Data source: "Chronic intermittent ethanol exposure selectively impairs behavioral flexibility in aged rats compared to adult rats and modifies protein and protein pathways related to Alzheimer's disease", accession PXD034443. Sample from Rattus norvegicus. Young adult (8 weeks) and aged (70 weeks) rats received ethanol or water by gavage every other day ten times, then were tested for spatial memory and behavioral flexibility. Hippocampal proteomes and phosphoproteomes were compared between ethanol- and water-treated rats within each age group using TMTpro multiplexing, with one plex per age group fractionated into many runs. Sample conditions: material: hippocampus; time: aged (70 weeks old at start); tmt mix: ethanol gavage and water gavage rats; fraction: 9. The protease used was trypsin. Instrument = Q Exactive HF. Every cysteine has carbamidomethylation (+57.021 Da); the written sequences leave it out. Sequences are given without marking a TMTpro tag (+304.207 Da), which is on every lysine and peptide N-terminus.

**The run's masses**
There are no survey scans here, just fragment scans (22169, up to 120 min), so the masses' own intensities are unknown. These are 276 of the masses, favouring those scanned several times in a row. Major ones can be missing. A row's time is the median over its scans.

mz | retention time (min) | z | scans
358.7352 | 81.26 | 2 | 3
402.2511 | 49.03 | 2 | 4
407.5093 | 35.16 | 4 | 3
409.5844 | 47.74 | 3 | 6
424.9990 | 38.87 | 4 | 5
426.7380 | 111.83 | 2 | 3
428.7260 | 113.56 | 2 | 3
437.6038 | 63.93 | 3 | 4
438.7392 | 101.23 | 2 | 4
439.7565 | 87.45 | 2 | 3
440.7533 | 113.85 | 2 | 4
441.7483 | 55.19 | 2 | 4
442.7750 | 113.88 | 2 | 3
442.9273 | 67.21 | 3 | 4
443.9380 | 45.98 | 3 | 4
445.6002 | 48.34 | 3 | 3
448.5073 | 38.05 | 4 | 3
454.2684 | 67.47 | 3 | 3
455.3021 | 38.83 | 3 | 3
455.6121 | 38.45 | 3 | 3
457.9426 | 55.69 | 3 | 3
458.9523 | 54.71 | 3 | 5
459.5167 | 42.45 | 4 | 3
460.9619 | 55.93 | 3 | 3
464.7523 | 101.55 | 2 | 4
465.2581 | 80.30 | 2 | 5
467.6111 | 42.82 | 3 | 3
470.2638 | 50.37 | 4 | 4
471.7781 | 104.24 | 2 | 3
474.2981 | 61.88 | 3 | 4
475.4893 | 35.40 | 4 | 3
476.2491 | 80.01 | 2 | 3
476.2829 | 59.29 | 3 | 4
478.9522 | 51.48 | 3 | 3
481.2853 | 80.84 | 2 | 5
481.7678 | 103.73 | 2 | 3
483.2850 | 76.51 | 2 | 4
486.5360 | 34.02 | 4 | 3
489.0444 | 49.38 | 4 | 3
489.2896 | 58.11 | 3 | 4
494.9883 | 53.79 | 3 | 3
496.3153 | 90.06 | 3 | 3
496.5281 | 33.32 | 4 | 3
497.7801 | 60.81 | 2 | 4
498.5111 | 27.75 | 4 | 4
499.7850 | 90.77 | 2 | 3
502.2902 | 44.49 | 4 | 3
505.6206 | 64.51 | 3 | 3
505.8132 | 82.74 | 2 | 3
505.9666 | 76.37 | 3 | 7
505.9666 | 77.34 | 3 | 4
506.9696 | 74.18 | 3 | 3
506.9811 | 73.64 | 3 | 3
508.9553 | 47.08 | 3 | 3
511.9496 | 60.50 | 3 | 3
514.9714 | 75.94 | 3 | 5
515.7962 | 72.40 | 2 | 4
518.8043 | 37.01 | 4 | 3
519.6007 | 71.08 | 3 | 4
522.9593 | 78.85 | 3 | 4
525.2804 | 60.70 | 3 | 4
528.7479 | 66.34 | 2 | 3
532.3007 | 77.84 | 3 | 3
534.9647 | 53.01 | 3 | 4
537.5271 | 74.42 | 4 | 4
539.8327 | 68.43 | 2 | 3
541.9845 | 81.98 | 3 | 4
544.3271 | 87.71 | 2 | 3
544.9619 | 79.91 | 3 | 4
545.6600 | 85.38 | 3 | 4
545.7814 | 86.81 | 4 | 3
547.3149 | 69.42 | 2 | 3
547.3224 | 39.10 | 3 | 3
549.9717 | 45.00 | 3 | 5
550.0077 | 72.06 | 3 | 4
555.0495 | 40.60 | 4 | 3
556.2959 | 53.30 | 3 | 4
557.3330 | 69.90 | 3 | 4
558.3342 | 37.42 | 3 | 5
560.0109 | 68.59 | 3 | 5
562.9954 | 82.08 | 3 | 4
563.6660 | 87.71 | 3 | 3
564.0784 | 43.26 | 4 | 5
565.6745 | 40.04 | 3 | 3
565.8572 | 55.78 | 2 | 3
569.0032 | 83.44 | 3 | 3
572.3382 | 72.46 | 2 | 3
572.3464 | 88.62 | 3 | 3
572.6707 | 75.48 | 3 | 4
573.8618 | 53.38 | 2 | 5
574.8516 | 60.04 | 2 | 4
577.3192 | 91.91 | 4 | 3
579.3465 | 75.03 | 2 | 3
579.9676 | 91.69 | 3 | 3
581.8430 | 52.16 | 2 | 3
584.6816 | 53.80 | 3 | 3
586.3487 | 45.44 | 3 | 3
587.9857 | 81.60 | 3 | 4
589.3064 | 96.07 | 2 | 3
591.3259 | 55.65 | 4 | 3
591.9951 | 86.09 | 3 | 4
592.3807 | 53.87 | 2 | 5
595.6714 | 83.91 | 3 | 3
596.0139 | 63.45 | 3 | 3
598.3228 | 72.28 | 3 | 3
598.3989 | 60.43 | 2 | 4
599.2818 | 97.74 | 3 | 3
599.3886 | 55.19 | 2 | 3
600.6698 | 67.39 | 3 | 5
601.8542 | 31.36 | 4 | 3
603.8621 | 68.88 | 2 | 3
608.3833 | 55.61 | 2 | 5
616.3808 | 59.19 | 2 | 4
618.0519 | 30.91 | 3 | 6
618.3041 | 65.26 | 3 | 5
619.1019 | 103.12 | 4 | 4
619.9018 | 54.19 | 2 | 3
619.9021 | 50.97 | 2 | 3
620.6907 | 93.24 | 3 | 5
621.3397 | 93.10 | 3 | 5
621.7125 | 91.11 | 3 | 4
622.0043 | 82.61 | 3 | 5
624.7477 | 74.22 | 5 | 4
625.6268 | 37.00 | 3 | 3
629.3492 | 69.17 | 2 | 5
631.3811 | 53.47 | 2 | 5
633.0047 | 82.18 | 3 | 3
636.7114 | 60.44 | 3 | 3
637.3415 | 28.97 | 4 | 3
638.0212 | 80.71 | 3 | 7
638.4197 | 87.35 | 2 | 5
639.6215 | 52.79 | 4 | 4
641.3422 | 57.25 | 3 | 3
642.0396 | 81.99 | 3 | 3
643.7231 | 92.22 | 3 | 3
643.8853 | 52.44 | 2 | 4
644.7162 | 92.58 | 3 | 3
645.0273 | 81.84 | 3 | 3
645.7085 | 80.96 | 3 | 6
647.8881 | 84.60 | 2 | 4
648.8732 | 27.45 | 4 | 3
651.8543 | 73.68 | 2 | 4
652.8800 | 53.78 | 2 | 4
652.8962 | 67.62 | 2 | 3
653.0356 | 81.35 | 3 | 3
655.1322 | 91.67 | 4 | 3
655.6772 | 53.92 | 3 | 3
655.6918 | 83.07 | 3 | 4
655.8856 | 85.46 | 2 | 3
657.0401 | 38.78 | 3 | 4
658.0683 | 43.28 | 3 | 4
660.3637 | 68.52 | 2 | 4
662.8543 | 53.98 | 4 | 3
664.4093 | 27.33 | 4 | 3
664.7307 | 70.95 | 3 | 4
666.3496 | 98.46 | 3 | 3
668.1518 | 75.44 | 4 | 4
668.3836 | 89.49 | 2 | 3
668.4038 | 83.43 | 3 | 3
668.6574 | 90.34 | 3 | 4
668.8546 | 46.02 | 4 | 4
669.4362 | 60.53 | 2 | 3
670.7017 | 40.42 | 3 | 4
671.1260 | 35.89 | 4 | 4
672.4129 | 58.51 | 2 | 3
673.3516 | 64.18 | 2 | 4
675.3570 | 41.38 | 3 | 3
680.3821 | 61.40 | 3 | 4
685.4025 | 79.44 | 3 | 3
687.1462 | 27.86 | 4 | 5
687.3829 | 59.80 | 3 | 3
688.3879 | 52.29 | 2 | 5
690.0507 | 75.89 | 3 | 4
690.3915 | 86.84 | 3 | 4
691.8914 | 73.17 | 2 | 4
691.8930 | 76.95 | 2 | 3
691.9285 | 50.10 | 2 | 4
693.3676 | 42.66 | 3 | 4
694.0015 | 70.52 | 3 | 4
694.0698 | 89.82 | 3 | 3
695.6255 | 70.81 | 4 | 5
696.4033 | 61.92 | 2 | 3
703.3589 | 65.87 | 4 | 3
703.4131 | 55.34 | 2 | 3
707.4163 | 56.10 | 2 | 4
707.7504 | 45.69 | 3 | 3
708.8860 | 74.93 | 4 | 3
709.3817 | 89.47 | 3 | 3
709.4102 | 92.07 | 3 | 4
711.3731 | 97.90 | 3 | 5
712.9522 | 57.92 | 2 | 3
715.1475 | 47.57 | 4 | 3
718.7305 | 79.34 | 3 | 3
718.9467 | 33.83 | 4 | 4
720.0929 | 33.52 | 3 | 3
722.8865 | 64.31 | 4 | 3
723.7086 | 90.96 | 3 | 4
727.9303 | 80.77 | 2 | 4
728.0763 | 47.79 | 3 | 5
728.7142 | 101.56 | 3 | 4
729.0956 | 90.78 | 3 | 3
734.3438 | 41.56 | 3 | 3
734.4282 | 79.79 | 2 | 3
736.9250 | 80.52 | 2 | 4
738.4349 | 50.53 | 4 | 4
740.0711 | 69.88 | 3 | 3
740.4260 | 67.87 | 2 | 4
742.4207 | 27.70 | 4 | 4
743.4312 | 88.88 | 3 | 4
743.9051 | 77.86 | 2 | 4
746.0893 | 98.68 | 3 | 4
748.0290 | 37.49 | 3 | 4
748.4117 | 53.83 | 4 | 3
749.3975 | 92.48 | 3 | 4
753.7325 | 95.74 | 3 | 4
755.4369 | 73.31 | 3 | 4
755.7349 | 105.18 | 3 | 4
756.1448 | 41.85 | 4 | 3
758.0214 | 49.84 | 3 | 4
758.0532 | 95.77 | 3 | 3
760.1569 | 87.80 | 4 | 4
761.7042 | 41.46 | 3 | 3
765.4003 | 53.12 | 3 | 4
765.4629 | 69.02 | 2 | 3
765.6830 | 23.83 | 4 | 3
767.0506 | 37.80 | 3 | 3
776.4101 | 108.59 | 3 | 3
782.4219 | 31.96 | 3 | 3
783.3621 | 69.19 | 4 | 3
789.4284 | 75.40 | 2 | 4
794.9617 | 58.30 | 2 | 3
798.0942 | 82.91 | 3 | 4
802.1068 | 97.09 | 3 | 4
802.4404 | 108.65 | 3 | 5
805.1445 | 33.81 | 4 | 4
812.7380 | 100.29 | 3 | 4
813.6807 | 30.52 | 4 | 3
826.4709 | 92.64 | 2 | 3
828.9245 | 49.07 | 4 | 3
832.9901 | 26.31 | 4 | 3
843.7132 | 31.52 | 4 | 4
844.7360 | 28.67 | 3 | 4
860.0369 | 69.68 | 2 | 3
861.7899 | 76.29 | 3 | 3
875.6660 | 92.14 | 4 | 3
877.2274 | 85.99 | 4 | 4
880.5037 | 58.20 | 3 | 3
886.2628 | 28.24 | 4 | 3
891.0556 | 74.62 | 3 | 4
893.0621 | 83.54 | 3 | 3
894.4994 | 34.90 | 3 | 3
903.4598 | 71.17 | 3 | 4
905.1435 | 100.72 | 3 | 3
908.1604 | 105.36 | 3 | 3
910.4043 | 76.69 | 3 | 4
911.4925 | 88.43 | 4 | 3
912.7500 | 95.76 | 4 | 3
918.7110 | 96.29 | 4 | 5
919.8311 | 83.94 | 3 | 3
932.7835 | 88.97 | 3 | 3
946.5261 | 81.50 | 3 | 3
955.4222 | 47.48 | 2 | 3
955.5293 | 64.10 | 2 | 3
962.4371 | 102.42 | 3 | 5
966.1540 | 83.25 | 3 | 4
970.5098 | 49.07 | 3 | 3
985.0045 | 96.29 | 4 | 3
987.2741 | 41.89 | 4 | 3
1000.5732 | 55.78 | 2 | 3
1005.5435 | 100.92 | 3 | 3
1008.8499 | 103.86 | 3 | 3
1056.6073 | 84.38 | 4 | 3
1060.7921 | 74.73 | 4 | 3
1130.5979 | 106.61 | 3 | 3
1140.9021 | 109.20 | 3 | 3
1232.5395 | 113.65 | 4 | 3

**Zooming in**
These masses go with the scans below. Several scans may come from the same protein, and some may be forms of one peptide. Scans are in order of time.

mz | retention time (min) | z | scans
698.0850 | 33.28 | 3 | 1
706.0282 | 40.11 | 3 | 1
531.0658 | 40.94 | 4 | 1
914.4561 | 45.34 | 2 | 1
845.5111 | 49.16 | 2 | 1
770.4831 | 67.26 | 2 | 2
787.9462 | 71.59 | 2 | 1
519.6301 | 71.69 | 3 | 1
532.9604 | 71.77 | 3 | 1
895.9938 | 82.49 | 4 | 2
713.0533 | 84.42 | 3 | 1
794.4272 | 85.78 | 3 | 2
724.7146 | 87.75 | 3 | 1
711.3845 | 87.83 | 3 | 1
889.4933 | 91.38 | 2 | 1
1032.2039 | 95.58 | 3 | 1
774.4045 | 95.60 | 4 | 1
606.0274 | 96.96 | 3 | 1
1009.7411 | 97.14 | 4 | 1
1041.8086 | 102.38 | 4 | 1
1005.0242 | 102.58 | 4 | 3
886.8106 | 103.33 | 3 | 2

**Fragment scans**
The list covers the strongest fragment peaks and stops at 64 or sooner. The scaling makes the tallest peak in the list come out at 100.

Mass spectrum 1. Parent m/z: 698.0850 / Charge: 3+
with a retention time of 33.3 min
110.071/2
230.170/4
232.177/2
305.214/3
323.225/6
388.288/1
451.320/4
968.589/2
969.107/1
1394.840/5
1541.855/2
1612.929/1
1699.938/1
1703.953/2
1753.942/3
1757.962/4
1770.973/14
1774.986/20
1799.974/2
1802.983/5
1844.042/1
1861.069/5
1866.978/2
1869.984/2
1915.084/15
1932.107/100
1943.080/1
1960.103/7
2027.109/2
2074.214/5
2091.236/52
Best match: FKEREENVK isolated at M+1
Assignment confidence: 65%
Runners-up: n/a
From: Cullin-associated NEDD8-dissociated protein 1 (Cand1, P97536) (or a close relative), if the peptide is right
Ions assigned: whole tag (305.214), y(1) (451.320), b(7) (1541.855), precursor (2091.236)

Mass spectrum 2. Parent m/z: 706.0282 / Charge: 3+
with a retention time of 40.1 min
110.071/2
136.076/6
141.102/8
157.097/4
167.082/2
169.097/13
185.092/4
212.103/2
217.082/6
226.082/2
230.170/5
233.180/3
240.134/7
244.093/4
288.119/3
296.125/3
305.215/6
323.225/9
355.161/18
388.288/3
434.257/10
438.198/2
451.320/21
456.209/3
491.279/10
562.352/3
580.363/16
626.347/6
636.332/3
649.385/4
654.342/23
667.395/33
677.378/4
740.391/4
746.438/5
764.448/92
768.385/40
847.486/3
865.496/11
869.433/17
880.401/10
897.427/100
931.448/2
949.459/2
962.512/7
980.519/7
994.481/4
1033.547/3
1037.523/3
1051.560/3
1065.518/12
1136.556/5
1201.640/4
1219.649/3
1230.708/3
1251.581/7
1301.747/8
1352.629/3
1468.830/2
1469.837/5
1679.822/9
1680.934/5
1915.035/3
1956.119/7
Best match: EGYNEPAADTPSEK
Assignment confidence: 99%
Runners-up: n/a
From: E3 ubiquitin-protein ligase (Ubr3, D4A7F0)
Ions assigned: Imm-Y (136.076), int. PA-CO (141.102), int. PS-CO (157.097), int. PS-H2O (167.082), int. PA (169.097), int. PS (185.092), int. DT (217.082), int. NE-H2O (226.082), int. PAA (240.134), int. NE (244.093), int. ADT (288.119), whole tag (305.215), int. PAAD (355.161), b(1) (434.257), y(1) (451.320), int. PAADT (456.209), b(2) (491.279), y(2)-H2O (562.352), y(2) (580.363), a(3) (626.347), b(3)-H2O (636.332), y(3)-H2O (649.385), b(3) (654.342), y(3) (667.395), a(4) (740.391), y(4)-H2O (746.438), y(4) (764.448), b(4) (768.385), y(5)-H2O (847.486), y(5) (865.496), a(5) (869.433), b(5)-NH3 (880.401), b(5) (897.427), y(6)-H2O (962.512), y(6) (980.519), b(6) (994.481), y(7)-H2O (1033.547), a(7) (1037.523), y(7) (1051.560), b(7) (1065.518), b(8) (1136.556), y(9)-H2O (1201.640), y(9) (1219.649), b(9) (1251.581), b(10) (1352.629)

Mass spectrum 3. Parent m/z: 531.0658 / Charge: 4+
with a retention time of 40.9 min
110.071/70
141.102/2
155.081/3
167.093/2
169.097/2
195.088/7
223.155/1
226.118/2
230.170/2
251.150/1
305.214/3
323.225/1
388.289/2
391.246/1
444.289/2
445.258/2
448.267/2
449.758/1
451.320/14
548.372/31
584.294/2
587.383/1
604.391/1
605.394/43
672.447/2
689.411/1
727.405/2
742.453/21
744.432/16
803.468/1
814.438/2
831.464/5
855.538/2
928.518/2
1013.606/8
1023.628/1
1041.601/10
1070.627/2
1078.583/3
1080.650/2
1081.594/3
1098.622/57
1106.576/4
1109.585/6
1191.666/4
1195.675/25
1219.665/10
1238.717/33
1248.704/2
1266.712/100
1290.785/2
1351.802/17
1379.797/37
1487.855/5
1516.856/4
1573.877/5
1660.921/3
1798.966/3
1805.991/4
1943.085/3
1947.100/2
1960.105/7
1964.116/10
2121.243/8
Best match: RPADSPLGPALHGPK
Assignment confidence: 99%
Runners-up: n/a
From: Proline-rich transmembrane protein 3 (Prrt3, D3ZWQ0)
Ions assigned: Imm-H (110.071), int. PA-CO (141.102), int. GP (155.081), int. HG-CO (167.093), int. PA (169.097), int. HG (195.088), int. LH-CO (223.155), int. GPA (226.118), int. LH (251.150), whole tag (305.214), y(1) (451.320), y(2) (548.372), y(3)-H2O (587.383), y(3) (605.394), y(11)^2 (689.411), b(4)-NH3 (727.405), y(4) (742.453), b(4) (744.432), a(5) (803.468), b(5)-NH3 (814.438), b(5) (831.464), y(5) (855.538), b(6) (928.518), a(7) (1013.606), y(7) (1023.628), b(7) (1041.601), a(8) (1070.627), y(8) (1080.650), b(8)-NH3 (1081.594), b(8) (1098.622), b(9) (1195.675), a(10) (1238.717), b(10)-H2O (1248.704), b(10) (1266.712), y(10) (1290.785), a(11) (1351.802), b(11) (1379.797), b(12) (1516.856), b(13) (1573.877), y(14) (1660.921), precursor (2121.243)

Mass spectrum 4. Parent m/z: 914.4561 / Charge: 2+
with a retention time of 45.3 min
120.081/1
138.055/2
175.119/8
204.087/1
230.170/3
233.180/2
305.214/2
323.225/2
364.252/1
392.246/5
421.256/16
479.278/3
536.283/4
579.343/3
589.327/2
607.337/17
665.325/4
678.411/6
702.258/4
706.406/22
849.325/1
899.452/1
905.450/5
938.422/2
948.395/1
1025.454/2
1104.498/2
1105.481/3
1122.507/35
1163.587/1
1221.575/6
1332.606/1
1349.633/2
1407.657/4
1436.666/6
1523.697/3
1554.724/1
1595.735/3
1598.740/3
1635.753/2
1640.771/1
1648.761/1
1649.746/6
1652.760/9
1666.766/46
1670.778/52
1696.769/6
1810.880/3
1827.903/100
Best match: SSQVPSGSEEDFVR
Assignment confidence: 99%
Runners-up: n/a
From: Interleukin-6 receptor subunit beta (Il6st, P40190)
Ions assigned: Imm-F (120.081), y(1) (175.119), whole tag (305.214), a(1) (364.252), b(1) (392.246), y(3) (421.256), b(2) (479.278), y(4) (536.283), a(3) (579.343), b(3)-H2O (589.327), b(3) (607.337), y(5) (665.325), a(4) (678.411), b(4) (706.406), precursor-H2O^2 (905.450), y(8) (938.422), y(9) (1025.454), y(10)-H2O (1104.498), y(10)-NH3 (1105.481), y(10) (1122.507), b(9) (1163.587), y(11) (1221.575), y(12)-NH3 (1332.606), y(12) (1349.633), b(11) (1407.657), y(13) (1436.666), b(12) (1554.724), precursor (1827.903)

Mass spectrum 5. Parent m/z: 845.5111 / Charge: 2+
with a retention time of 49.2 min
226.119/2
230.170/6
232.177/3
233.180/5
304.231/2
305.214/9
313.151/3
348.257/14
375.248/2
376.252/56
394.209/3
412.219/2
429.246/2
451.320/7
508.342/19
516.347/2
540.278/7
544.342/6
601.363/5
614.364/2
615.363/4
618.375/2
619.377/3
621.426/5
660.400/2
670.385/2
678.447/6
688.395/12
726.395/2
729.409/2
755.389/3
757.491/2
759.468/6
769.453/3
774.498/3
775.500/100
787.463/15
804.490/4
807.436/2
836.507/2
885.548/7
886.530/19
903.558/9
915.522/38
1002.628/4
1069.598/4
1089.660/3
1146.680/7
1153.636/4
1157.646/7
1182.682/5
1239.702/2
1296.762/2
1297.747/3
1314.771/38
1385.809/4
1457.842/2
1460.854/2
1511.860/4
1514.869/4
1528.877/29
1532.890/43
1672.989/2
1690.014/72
Best match: APAGSVQPGLGK
Assignment confidence: 99%
Runners-up: n/a
From: Centrosomal protein 170B (Cep170b, D4A1G8)
Ions assigned: int. QP (226.119), whole tag (305.214), int. PAGS (313.151), a(1) (348.257), b(1) (376.252), int. SVQP (412.219), y(1) (451.320), y(2) (508.342), a(3) (516.347), int. PAGSVQ (540.278), b(3) (544.342), b(4) (601.363), y(3) (621.426), a(5) (660.400), b(5)-H2O (670.385), y(4) (678.447), b(5) (688.395), a(6) (759.468), b(6)-H2O (769.453), y(5) (775.500), b(6) (787.463), precursor-H2O^2 (836.507), y(6)-NH3 (886.530), y(6) (903.558), b(7) (915.522), y(7) (1002.628), b(9) (1069.598), y(8) (1089.660), y(9) (1146.680), b(10) (1182.682), b(11) (1239.702), y(11)-H2O (1296.762), y(11)-NH3 (1297.747), y(11) (1314.771), precursor (1690.014)

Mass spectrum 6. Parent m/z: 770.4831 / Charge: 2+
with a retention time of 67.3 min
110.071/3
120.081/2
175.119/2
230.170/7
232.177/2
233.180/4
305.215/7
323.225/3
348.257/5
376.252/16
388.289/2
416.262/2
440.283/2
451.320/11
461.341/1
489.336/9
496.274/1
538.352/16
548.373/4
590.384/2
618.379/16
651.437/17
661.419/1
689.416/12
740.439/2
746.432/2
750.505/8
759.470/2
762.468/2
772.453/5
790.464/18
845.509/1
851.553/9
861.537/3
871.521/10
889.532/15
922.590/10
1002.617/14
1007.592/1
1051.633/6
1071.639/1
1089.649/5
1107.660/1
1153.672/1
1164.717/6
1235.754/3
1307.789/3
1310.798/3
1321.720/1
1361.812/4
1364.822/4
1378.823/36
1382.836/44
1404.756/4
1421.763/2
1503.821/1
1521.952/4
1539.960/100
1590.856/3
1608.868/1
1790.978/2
Best match: ALEATVLSK
Assignment confidence: 99%
Runners-up: n/a
From: Gasdermin domain containing 1 (Predicted), isoform CRA_a (Gsdmd, A6HS22)
Ions assigned: whole tag (305.215), a(1) (348.257), b(1) (376.252), y(1) (451.320), a(2) (461.341), b(2) (489.336), y(2) (538.352), a(3) (590.384), b(3) (618.379), y(3) (651.437), a(4) (661.419), b(4) (689.416), y(4) (750.505), a(5) (762.468), b(5)-H2O (772.453), b(5) (790.464), y(5) (851.553), a(6) (861.537), b(6)-H2O (871.521), b(6) (889.532), y(6) (922.590), b(7) (1002.617), y(7) (1051.633), b(8)-H2O (1071.639), b(8) (1089.649), y(8) (1164.717), precursor (1539.960)

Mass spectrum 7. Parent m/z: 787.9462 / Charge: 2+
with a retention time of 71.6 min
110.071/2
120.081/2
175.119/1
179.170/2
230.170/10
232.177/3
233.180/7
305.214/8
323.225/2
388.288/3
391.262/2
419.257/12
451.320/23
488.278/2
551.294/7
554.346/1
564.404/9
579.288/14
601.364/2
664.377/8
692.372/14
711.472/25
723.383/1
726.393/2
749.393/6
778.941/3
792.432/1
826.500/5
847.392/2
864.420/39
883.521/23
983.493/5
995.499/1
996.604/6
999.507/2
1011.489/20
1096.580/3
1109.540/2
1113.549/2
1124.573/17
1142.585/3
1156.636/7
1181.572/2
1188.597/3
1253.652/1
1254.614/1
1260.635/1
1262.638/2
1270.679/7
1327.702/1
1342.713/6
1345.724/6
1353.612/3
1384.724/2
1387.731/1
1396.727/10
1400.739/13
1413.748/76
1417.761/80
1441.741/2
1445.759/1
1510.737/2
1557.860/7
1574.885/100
Best match: NCIGDFLK
Assignment confidence: 99%
Runners-up: n/a
From: Cullin-associated NEDD8-dissociated protein 1 (Cand1, P97536)
Ions assigned: Imm-F (120.081), whole tag (305.214), a(1) (391.262), b(1) (419.257), y(1) (451.320), a(2) (551.294), y(2) (564.404), b(2) (579.288), a(3) (664.377), b(3) (692.372), y(3) (711.472), b(4) (749.393), precursor-H2O^2 (778.941), y(4) (826.500), b(5)-NH3 (847.392), b(5) (864.420), y(5) (883.521), a(6) (983.493), y(6) (996.604), b(6) (1011.489), a(7) (1096.580), b(7) (1124.573), y(7) (1156.636), precursor (1574.885)

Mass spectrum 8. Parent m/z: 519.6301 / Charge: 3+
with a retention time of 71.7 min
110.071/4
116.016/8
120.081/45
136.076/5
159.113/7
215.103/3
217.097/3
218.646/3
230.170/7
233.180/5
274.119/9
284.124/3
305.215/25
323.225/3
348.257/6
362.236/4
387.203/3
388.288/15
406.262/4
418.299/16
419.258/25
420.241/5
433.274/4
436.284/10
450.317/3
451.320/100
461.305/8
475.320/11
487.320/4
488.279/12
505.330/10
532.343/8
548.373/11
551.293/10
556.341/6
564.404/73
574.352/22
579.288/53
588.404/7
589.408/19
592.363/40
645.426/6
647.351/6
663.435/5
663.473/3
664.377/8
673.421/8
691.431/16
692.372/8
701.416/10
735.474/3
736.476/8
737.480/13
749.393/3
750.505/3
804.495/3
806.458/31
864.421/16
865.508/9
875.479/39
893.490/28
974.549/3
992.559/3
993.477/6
Best match: NCIGD(-18.01)FLK
Assignment confidence: 35%
Runners-up: n/a
From: Cullin-associated NEDD8-dissociated protein 1 (Cand1, P97536), if the peptide is right
Ions assigned: Imm-F (120.081), whole tag (305.215), b(1) (419.258), y(1) (451.320), a(2) (551.293), y(2) (564.404), b(2) (579.288), a(3) (664.377), b(3) (692.372), b(4) (749.393), y(5) (865.508), b(6) (993.477)

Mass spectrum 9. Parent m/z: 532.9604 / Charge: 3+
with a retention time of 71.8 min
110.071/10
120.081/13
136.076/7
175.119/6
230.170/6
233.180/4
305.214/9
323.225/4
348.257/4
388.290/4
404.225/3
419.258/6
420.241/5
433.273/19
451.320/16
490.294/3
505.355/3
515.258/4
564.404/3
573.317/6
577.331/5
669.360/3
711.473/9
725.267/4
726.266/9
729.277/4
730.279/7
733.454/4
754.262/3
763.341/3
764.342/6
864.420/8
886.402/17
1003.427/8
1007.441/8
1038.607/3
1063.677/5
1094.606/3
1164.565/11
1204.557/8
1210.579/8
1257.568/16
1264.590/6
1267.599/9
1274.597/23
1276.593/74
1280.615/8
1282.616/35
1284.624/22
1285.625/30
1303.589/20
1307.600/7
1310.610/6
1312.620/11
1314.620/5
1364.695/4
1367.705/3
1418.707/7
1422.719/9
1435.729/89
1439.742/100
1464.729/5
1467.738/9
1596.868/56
Best match: NCIGDFLK with a sodium ion in place of a proton (+21.982 Da); the site is not settled
Assignment confidence: 40%
Runners-up: n/a
From: Cullin-associated NEDD8-dissociated protein 1 (Cand1, P97536), if the peptide is right
Ions assigned: Imm-F (120.081), whole tag (305.214), b(1) (419.258), y(1) (451.320), y(2) (564.404), y(3) (711.473), b(5) (886.402), precursor (1596.868)

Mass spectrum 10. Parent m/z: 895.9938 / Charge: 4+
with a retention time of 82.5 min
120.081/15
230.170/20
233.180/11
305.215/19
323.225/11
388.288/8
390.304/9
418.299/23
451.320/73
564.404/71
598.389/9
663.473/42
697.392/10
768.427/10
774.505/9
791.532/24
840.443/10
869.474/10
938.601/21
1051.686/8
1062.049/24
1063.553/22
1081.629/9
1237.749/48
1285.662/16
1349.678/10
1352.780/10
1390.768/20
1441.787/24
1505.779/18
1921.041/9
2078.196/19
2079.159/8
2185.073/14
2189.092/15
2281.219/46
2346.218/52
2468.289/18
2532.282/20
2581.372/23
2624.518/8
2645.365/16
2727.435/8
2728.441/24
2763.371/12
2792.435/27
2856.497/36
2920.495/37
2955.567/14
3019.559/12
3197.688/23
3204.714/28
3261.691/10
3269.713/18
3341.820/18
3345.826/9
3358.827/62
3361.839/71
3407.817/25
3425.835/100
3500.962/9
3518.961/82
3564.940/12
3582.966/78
Best match: unknown

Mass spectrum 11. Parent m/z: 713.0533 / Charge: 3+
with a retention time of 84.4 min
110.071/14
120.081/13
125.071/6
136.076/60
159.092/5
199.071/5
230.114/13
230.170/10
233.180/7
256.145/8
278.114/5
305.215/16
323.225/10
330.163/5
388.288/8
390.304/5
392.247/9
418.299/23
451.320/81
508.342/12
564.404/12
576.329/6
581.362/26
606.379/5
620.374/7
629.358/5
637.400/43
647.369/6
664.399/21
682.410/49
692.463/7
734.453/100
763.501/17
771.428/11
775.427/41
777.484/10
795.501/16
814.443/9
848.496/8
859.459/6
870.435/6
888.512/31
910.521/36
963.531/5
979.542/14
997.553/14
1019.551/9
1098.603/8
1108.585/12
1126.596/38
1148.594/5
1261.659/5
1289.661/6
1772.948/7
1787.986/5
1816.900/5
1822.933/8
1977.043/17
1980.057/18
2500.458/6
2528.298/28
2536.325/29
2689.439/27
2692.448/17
Best match: LYTIDSEYNPWK
Assignment confidence: 99%
Runners-up: n/a
From: E3 ubiquitin-protein ligase (Ubr3, D4A7F0)
Ions assigned: Imm-Y (136.076), Imm-W (159.092), int. YN (278.114), whole tag (305.215), a(1) (390.304), b(1) (418.299), y(1) (451.320), b(2) (581.362), y(2)-NH3 (620.374), y(2) (637.400), b(3)-H2O (664.399), b(3) (682.410), y(3) (734.453), b(4)-H2O (777.484), b(4) (795.501), y(4) (848.496), b(5) (910.521), b(6)-H2O (979.542), b(6) (997.553), a(7) (1098.603), b(7)-H2O (1108.585), b(7) (1126.596), a(8) (1261.659), b(8) (1289.661)

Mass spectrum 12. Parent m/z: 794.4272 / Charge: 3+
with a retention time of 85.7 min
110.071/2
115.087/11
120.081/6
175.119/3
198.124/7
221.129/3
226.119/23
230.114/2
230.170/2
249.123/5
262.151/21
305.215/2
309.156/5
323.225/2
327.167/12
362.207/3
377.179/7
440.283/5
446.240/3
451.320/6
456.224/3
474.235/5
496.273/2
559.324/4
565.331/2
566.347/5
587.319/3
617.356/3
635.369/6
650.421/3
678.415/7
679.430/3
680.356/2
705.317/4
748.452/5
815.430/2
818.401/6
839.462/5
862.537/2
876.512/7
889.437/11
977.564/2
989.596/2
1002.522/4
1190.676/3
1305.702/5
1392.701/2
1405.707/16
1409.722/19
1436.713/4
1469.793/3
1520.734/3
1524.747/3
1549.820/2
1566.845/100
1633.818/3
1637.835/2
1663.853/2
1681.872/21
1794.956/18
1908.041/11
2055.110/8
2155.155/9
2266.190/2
Best match: PQTFLLDPYIALNVDDSR
Assignment confidence: 90%
Runners-up: n/a
From: Protein kinase C epsilon type (Prkce, P09216)
Ions assigned: Imm-F (120.081), y(1) (175.119), y(2) (262.151), whole tag (305.215), y(3) (377.179), y(6) (705.317), y(7) (818.401), y(8) (889.437), y(9) (1002.522)

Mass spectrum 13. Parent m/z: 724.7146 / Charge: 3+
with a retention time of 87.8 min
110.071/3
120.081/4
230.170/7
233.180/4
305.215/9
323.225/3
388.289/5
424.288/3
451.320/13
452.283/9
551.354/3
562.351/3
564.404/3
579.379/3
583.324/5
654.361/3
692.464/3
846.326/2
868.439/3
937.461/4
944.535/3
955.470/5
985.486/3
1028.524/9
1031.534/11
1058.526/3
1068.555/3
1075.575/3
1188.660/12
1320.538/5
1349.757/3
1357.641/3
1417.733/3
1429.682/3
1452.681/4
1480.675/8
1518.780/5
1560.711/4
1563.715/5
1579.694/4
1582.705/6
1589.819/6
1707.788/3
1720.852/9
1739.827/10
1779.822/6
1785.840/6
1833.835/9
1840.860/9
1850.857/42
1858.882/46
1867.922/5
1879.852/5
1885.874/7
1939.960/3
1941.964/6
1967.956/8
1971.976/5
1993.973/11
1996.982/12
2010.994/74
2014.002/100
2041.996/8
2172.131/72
Best match: FMATNDLMTELQK + a sodium ion in place of a proton (+21.982 Da) (site open)
Assignment confidence: 40%
Runners-up: n/a
From: Cullin-associated NEDD8-dissociated protein 1 (Cand1, P97536), if the peptide is right
Ions assigned: Imm-F (120.081), whole tag (305.215), a(1) (424.288), y(1) (451.320), b(1) (452.283), y(2)-NH3 (562.351), y(2) (579.379), b(2) (583.324), b(3) (654.361), y(3) (692.464), y(5) (944.535), y(6) (1075.575), y(7) (1188.660), y(9) (1417.733), a(10) (1452.681), b(10) (1480.675), y(10) (1518.780), y(11) (1589.819), y(12) (1720.852), precursor (2172.131)

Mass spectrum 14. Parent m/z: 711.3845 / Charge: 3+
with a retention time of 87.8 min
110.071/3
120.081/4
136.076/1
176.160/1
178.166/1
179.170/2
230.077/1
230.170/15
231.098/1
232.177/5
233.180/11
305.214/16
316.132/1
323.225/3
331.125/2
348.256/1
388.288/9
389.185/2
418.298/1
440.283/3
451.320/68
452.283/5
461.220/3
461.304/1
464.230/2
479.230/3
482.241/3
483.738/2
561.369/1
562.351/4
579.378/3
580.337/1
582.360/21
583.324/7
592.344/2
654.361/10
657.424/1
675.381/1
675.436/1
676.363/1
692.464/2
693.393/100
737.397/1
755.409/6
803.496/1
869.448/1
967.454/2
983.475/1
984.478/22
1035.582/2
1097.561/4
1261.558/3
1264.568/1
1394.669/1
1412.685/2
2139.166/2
Best match: FMATNDLMTE(-18.01)LQK
Assignment confidence: 45%
Runners-up: FMATNDLMT(-18.01)ELQK (45%)
These differ only in where the modification sits.
From: Cullin-associated NEDD8-dissociated protein 1 (Cand1, P97536)
Ions assigned under the best match: Imm-F (120.081), whole tag (305.214), int. TND (331.125), y(1) (451.320), b(1) (452.283), y(2)-H2O (561.369), y(2)-NH3 (562.351), y(2) (579.378), b(2) (583.324), b(3) (654.361), y(3)-NH3 (675.436), y(3) (692.464), b(4)-H2O (737.397), b(4) (755.409), y(4) (803.496), b(5) (869.448), b(6)-NH3 (967.454), b(6) (984.478), y(6) (1035.582), b(7) (1097.561)

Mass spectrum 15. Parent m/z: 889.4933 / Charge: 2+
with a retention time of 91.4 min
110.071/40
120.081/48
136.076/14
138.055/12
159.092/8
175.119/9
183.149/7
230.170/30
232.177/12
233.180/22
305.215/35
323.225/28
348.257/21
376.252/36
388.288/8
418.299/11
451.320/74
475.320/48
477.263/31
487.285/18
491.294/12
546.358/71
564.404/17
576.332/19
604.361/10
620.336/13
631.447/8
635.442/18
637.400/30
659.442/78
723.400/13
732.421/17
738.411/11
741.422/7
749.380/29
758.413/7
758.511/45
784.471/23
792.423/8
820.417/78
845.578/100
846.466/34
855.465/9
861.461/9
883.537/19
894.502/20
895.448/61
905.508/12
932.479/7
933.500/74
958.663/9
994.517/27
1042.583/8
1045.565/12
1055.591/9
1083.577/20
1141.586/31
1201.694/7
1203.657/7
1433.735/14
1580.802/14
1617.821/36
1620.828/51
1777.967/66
Best match: GDVFGDVFWK
Assignment confidence: 99%
Runners-up: n/a
From: Voltage-gated delayed rectifier potassium channel KCNH1 (Kcnh1, Q63472)
Ions assigned: Imm-F (120.081), Imm-W (159.092), whole tag (305.215), y(1) (451.320), b(2) (477.263), b(3) (576.332), y(2) (637.400), b(4) (723.400), y(3) (784.471), y(4) (883.537), b(6) (895.448), b(7) (994.517), y(6) (1055.591), b(8) (1141.586)

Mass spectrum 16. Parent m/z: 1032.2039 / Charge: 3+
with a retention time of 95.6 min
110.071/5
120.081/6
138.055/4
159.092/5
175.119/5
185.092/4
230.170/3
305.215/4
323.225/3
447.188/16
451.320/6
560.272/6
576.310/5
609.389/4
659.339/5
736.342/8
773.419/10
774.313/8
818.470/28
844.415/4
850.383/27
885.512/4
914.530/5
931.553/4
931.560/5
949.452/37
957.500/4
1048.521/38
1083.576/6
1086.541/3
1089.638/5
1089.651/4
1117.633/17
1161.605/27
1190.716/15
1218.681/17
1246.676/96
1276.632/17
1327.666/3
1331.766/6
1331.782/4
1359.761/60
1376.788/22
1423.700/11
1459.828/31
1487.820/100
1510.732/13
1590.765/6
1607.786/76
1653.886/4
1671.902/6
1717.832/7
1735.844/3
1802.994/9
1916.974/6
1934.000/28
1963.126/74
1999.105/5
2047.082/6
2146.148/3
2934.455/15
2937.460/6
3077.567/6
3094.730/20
Best match: RIEDLWELQPSFDIVVNCSGLGSR
Assignment confidence: 99%
Runners-up: n/a
From: D-aspartate oxidase (Ddo, D3ZDM7)
Ions assigned: Imm-F (120.081), Imm-W (159.092), y(1) (175.119), int. PS (185.092), whole tag (305.215), int. PSFD (447.188), int. PSFDI (560.272), y(6) (576.310), int. PSFDIV (659.339), y(7) (736.342), b(4) (818.470), y(8) (850.383), b(5)-NH3 (914.530), b(5) (931.553), y(9) (949.452), y(10) (1048.521), a(6) (1089.638), b(6) (1117.633), y(11) (1161.605), a(7) (1218.681), b(7) (1246.676), y(12) (1276.632), a(8) (1331.766), b(8) (1359.761), y(13) (1423.700), a(9) (1459.828), b(9) (1487.820), y(14) (1510.732), y(15)-NH3 (1590.765), y(15) (1607.786), b(11)-H2O (1653.886), b(11) (1671.902), y(16)-H2O (1717.832), y(16) (1735.844), b(13)-NH3 (1916.974), b(13) (1934.000), b(14) (2047.082), b(15) (2146.148)

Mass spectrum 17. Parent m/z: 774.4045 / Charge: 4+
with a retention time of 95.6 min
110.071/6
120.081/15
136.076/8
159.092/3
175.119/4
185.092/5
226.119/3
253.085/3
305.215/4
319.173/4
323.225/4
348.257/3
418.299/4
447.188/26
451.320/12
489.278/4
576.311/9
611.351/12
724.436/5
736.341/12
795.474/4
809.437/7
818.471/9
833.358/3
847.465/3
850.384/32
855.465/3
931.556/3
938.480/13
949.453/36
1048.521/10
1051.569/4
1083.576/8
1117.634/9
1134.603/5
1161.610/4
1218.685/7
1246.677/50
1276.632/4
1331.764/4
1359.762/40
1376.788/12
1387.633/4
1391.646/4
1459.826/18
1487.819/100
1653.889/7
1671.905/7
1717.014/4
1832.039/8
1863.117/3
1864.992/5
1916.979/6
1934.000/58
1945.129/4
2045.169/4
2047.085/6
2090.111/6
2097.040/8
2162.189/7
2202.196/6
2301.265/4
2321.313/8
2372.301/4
Same neutral mass as scan 16, at another charge and at about the same time. Shared peaks include scan 16's y(1), y(6), y(7), y(8), y(9), y(10), y(11) and y(12).
Best match: RIEDLWELQPSFDIVVNCSGLGSR
Assignment confidence: 99%
Runners-up: n/a
From: D-aspartate oxidase (Ddo, D3ZDM7)
Ions assigned: Imm-F (120.081), Imm-W (159.092), y(1) (175.119), int. PS (185.092), int. QP (226.119), whole tag (305.215), y(3) (319.173), int. PSFD (447.188), y(5) (489.278), y(6) (576.311), y(7) (736.341), b(4) (818.471), y(8)-NH3 (833.358), y(8) (850.384), b(5) (931.556), y(9) (949.453), y(10) (1048.521), b(6) (1117.634), y(11) (1161.610), a(7) (1218.685), b(7) (1246.677), y(12) (1276.632), a(8) (1331.764), b(8) (1359.762), a(9) (1459.826), b(9) (1487.819), b(11)-H2O (1653.889), b(11) (1671.905), b(13)-NH3 (1916.979), b(13) (1934.000), b(14) (2047.085)
Apparently also in the isolation window: LFEDELTLDNLTRPQLVALCK (4+, m/z 774.94): y(1) (451.320), y(2) (611.351), y(3) (724.436), y(4) (795.474), b(4) (809.437), b(5) (938.480), b(6) (1051.569), y(12) (1717.014), y(13) (1832.039), b(13) (1864.992), y(14) (1945.129), b(15) (2090.111)

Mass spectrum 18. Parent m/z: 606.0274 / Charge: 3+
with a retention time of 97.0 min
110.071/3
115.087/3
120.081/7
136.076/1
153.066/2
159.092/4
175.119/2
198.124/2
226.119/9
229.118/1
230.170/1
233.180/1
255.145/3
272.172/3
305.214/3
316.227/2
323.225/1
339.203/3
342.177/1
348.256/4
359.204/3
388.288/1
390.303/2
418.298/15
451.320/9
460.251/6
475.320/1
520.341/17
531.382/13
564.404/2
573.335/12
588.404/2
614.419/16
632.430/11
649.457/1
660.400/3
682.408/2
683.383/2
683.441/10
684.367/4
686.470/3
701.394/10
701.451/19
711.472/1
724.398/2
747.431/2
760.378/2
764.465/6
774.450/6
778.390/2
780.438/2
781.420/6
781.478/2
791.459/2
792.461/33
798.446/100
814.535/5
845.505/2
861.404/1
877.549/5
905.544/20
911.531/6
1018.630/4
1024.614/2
Best match: ILTCLLPQLTSPR
Assignment confidence: 99%
Runners-up: n/a
From: Cullin-associated NEDD8-dissociated protein 1 (Cand1, P97536)
Ions assigned: y(1) (175.119), int. PQ-CO (198.124), int. PQ (226.119), y(2)-NH3 (255.145), y(2) (272.172), whole tag (305.214), int. LPQ (339.203), y(3)-NH3 (342.177), y(3) (359.204), a(1) (390.303), b(1) (418.298), y(4) (460.251), b(2) (531.382), y(5) (573.335), b(3)-H2O (614.419), b(3) (632.430), y(6)-H2O (683.383), y(6)-NH3 (684.367), y(6) (701.394), a(4) (764.465), b(4)-H2O (774.450), y(7)-H2O (780.438), y(7)-NH3 (781.420), b(4) (792.461), y(7) (798.446), a(5) (877.549), b(5) (905.544), y(8) (911.531), b(6) (1018.630), y(9) (1024.614)

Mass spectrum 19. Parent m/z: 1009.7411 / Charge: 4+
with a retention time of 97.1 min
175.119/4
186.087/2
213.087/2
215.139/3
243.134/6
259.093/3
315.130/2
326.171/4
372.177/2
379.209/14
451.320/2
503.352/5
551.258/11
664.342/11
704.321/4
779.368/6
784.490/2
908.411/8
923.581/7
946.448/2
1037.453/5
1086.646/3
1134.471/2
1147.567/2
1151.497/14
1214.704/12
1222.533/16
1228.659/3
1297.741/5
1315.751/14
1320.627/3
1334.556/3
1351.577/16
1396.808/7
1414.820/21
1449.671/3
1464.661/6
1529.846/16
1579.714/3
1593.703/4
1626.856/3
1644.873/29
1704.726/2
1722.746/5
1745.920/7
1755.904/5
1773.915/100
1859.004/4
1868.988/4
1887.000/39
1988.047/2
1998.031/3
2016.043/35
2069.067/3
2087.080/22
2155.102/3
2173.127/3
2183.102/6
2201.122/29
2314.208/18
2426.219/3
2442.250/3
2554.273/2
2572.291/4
Best match: KADYQTVDDEIEANIEEIEANEEDIGDGFR
Assignment confidence: 99%
Runners-up: n/a
From: Calpain-2 catalytic subunit (Capn2, Q07009)
Ions assigned: y(1) (175.119), int. AN (186.087), int. EI-CO (215.139), int. EI (243.134), int. EE (259.093), int. EAN (315.130), int. EIE (372.177), y(3) (379.209), y(5) (551.258), y(6) (664.342), y(7) (779.368), y(8) (908.411), b(3) (923.581), y(9) (1037.453), b(4) (1086.646), y(10)-NH3 (1134.471), y(10) (1151.497), b(5) (1214.704), y(11) (1222.533), b(6)-H2O (1297.741), b(6) (1315.751), y(12)-NH3 (1334.556), y(12) (1351.577), b(7)-H2O (1396.808), b(7) (1414.820), y(13) (1464.661), b(8) (1529.846), y(14) (1593.703), b(9)-H2O (1626.856), b(9) (1644.873), y(15)-H2O (1704.726), y(15) (1722.746), a(10) (1745.920), b(10)-H2O (1755.904), b(10) (1773.915), a(11) (1859.004), b(11)-H2O (1868.988), b(11) (1887.000), a(12) (1988.047), b(12)-H2O (1998.031), b(12) (2016.043), b(13)-H2O (2069.067), b(13) (2087.080), a(14) (2173.127), b(14)-H2O (2183.102), b(14) (2201.122), b(15) (2314.208), b(16)-NH3 (2426.219), b(17)-H2O (2554.273), b(17) (2572.291)

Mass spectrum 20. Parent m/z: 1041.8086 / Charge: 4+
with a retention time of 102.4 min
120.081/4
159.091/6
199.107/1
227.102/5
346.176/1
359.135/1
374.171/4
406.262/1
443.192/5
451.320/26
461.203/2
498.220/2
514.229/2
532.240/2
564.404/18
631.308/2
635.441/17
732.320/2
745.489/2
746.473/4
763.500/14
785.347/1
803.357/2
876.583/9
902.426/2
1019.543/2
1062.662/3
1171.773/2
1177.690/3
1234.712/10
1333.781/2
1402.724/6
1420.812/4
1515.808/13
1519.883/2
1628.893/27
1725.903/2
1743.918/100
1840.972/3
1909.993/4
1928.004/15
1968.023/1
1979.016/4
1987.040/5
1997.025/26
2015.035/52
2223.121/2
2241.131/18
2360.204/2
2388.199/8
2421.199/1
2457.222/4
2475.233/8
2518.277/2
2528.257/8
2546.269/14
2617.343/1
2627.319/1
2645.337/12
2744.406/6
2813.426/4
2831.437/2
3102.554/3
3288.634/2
Best match: TGPESSRPNTALLDPSSPEFSAVVSVGDWLQAIK
Assignment confidence: 99%
Runners-up: n/a
From: receptor protein-tyrosine kinase (Epha4, D3ZZK3)
Ions assigned: Imm-F (120.081), Imm-W (159.091), int. PE-CO (199.107), int. PE (227.102), int. GDW (359.135), int. PEF (374.171), b(1) (406.262), y(1) (451.320), int. SPEF (461.203), int. PSSPE (498.220), int. PEFSA (532.240), y(2) (564.404), int. PEFSAV (631.308), y(3) (635.441), y(4)-H2O (745.489), y(4)-NH3 (746.473), y(4) (763.500), y(5) (876.583), b(7) (1019.543), y(6) (1062.662), y(7) (1177.690), y(8) (1234.712), y(9) (1333.781), b(11) (1402.724), y(10) (1420.812), b(12) (1515.808), y(11) (1519.883), b(13) (1628.893), b(14)-H2O (1725.903), b(14) (1743.918), b(15) (1840.972), b(16)-H2O (1909.993), b(16) (1928.004), a(17) (1987.040), b(17)-H2O (1997.025), b(17) (2015.035), b(19)-H2O (2223.121), b(19) (2241.131), a(20) (2360.204), b(20) (2388.199), b(21)-H2O (2457.222), b(21) (2475.233), a(22) (2518.277), b(22)-H2O (2528.257), b(22) (2546.269), a(23) (2617.343), b(23)-H2O (2627.319), b(23) (2645.337), b(24) (2744.406), b(25)-H2O (2813.426), b(25) (2831.437), b(28) (3102.554), b(29) (3288.634)

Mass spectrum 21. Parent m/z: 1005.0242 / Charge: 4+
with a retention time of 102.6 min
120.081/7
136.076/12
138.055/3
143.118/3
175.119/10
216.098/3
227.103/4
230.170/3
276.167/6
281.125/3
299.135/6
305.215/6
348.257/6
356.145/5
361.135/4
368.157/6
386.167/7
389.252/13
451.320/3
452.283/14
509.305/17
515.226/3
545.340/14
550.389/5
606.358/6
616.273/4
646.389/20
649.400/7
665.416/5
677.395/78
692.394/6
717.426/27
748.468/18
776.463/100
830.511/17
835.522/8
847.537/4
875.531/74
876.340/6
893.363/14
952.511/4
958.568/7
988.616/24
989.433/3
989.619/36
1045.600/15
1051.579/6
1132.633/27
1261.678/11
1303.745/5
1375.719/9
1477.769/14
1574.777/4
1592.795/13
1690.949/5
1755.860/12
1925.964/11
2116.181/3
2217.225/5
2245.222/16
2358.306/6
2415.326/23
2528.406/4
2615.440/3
Best match: FGPAVVLPSNSFTSGDIVGLYDTNESSQLATGVLTR
Assignment confidence: 99%
Runners-up: n/a
From: DNA-binding protein SMUBP-2 (Ighmbp2, Q9EQN5)
Ions assigned: Imm-F (120.081), Imm-Y (136.076), y(1) (175.119), int. TN (216.098), y(2) (276.167), int. PSN-H2O (281.125), int. PSN (299.135), whole tag (305.215), int. TSGD (361.135), int. PSNS (386.167), y(3) (389.252), b(1) (452.283), b(2) (509.305), y(5) (545.340), b(3) (606.358), y(6) (646.389), a(4) (649.400), b(4) (677.395), y(7) (717.426), a(5) (748.468), b(5) (776.463), y(8) (830.511), a(6) (847.537), b(6) (875.531), y(9) (958.568), b(7) (988.616), y(10) (1045.600), y(11) (1132.633), y(12) (1261.678), y(13) (1375.719), y(15)-NH3 (1574.777), b(20)-H2O (2245.222)

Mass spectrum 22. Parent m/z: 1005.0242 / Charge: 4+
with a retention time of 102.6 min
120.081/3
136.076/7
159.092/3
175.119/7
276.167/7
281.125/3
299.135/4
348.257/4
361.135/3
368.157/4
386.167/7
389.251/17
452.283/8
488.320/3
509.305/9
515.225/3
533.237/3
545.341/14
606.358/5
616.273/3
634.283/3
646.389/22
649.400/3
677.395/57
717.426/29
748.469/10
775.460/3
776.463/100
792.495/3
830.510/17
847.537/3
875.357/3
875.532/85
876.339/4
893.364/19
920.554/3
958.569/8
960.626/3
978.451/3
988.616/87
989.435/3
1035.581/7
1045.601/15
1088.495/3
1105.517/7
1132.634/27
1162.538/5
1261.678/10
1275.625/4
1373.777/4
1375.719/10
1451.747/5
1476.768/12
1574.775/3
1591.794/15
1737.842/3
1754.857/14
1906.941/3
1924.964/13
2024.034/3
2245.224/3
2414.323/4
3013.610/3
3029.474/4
Same precursor as scan 21 and at about the same time. Recurring here: that scan's y(6), y(7), y(8), y(9), y(10), y(11), y(12) and y(13).
Best match: FGPAVVLPSNSFTSGDIVGLYDTNESSQLATGVLTR
Assignment confidence: 99%
Runners-up: n/a
From: DNA-binding protein SMUBP-2 (Ighmbp2, Q9EQN5)
Ions assigned: Imm-F (120.081), Imm-Y (136.076), y(1) (175.119), y(2) (276.167), int. PSN-H2O (281.125), int. PSN (299.135), int. TSGD (361.135), int. PSNS (386.167), y(3) (389.251), b(1) (452.283), y(4) (488.320), b(2) (509.305), int. PSNSF (533.237), y(5) (545.341), b(3) (606.358), int. PSNSFT (634.283), y(6) (646.389), a(4) (649.400), b(4) (677.395), y(7) (717.426), a(5) (748.469), b(5) (776.463), y(8) (830.510), a(6) (847.537), b(6) (875.532), y(9) (958.569), a(7) (960.626), b(7) (988.616), y(10) (1045.601), y(11) (1132.634), y(12) (1261.678), b(11) (1373.777), y(13) (1375.719), y(14) (1476.768), y(15)-NH3 (1574.775), y(15) (1591.794), y(16)-NH3 (1737.842), y(16) (1754.857), y(18)-H2O (1906.941), y(18) (1924.964), y(19) (2024.034), b(20)-H2O (2245.224), y(29) (3029.474)

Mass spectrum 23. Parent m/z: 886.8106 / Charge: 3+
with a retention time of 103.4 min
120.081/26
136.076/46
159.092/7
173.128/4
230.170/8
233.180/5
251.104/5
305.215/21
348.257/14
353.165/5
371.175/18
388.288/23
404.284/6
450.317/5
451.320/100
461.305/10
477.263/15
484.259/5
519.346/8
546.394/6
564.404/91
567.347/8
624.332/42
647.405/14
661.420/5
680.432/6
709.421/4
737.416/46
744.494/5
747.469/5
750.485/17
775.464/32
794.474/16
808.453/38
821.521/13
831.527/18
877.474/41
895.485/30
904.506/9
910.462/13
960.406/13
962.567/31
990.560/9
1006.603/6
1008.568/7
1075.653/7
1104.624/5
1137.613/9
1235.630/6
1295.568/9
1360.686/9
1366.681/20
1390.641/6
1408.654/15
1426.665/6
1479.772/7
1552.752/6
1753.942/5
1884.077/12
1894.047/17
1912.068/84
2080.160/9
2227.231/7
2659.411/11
Best match: not identified

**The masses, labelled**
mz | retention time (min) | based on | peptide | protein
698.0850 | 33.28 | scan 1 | FKEREENVK isolated at M+1 (uncertain) | Cand1 (or a close relative), if the peptide is right
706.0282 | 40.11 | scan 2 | EGYNEPAADTPSEK | Ubr3
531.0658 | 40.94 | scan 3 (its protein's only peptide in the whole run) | RPADSPLGPALHGPK | Prrt3 (rests on one peptide)
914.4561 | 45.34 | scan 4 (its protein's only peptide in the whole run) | SSQVPSGSEEDFVR | Il6st (rests on one peptide)
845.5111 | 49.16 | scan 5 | APAGSVQPGLGK | Cep170b
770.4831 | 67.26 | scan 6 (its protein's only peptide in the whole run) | ALEATVLSK | Gsdmd (rests on one peptide)
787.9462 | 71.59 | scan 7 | NCIGDFLK | Cand1
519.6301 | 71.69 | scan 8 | NCIGD(-18.01)FLK (only a guess) | Cand1, if the peptide is right
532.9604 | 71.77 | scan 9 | NCIGDFLK and a sodium ion in place of a proton (+21.982 Da), position not fixed by the fragments (only a guess) | Cand1, if the peptide is right
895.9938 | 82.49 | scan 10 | unassigned | -
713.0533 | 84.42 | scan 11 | LYTIDSEYNPWK | Ubr3
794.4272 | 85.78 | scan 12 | PQTFLLDPYIALNVDDSR | Prkce
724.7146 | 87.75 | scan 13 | FMATNDLMTELQK and a sodium ion in place of a proton (+21.982 Da), position not fixed by the fragments (only a guess) | Cand1, if the peptide is right
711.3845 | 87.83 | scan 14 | FMATNDLMTE(-18.01)LQK (site uncertain) | Cand1
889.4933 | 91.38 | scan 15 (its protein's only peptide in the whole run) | GDVFGDVFWK | Kcnh1 (rests on one peptide)
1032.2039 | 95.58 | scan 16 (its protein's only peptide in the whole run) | RIEDLWELQPSFDIVVNCSGLGSR | Ddo (rests on one peptide)
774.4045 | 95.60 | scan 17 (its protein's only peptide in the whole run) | RIEDLWELQPSFDIVVNCSGLGSR | Ddo (rests on one peptide)
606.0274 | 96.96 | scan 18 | ILTCLLPQLTSPR | Cand1
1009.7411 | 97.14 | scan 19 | KADYQTVDDEIEANIEEIEANEEDIGDGFR | Capn2
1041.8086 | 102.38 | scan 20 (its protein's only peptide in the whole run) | TGPESSRPNTALLDPSSPEFSAVVSVGDWLQAIK | Epha4 (rests on one peptide)
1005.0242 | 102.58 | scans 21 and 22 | FGPAVVLPSNSFTSGDIVGLYDTNESSQLATGVLTR | Ighmbp2
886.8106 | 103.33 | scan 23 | unassigned | -

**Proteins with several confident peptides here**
- Scans 2 and 11: 2 peptides of E3 ubiquitin-protein ligase (Ubr3, D4A7F0). These scans cover residues 220-233 and 1494-1505 of its 1886 residues.
- Scans 7, 14 and 18: 3 peptides of Cullin-associated NEDD8-dissociated protein 1 (Cand1, P97536). These scans cover residues 24-36, 176-188 and 1006-1013 of its 1230 residues. Scans 1, 8, 9 and 13 may belong here too.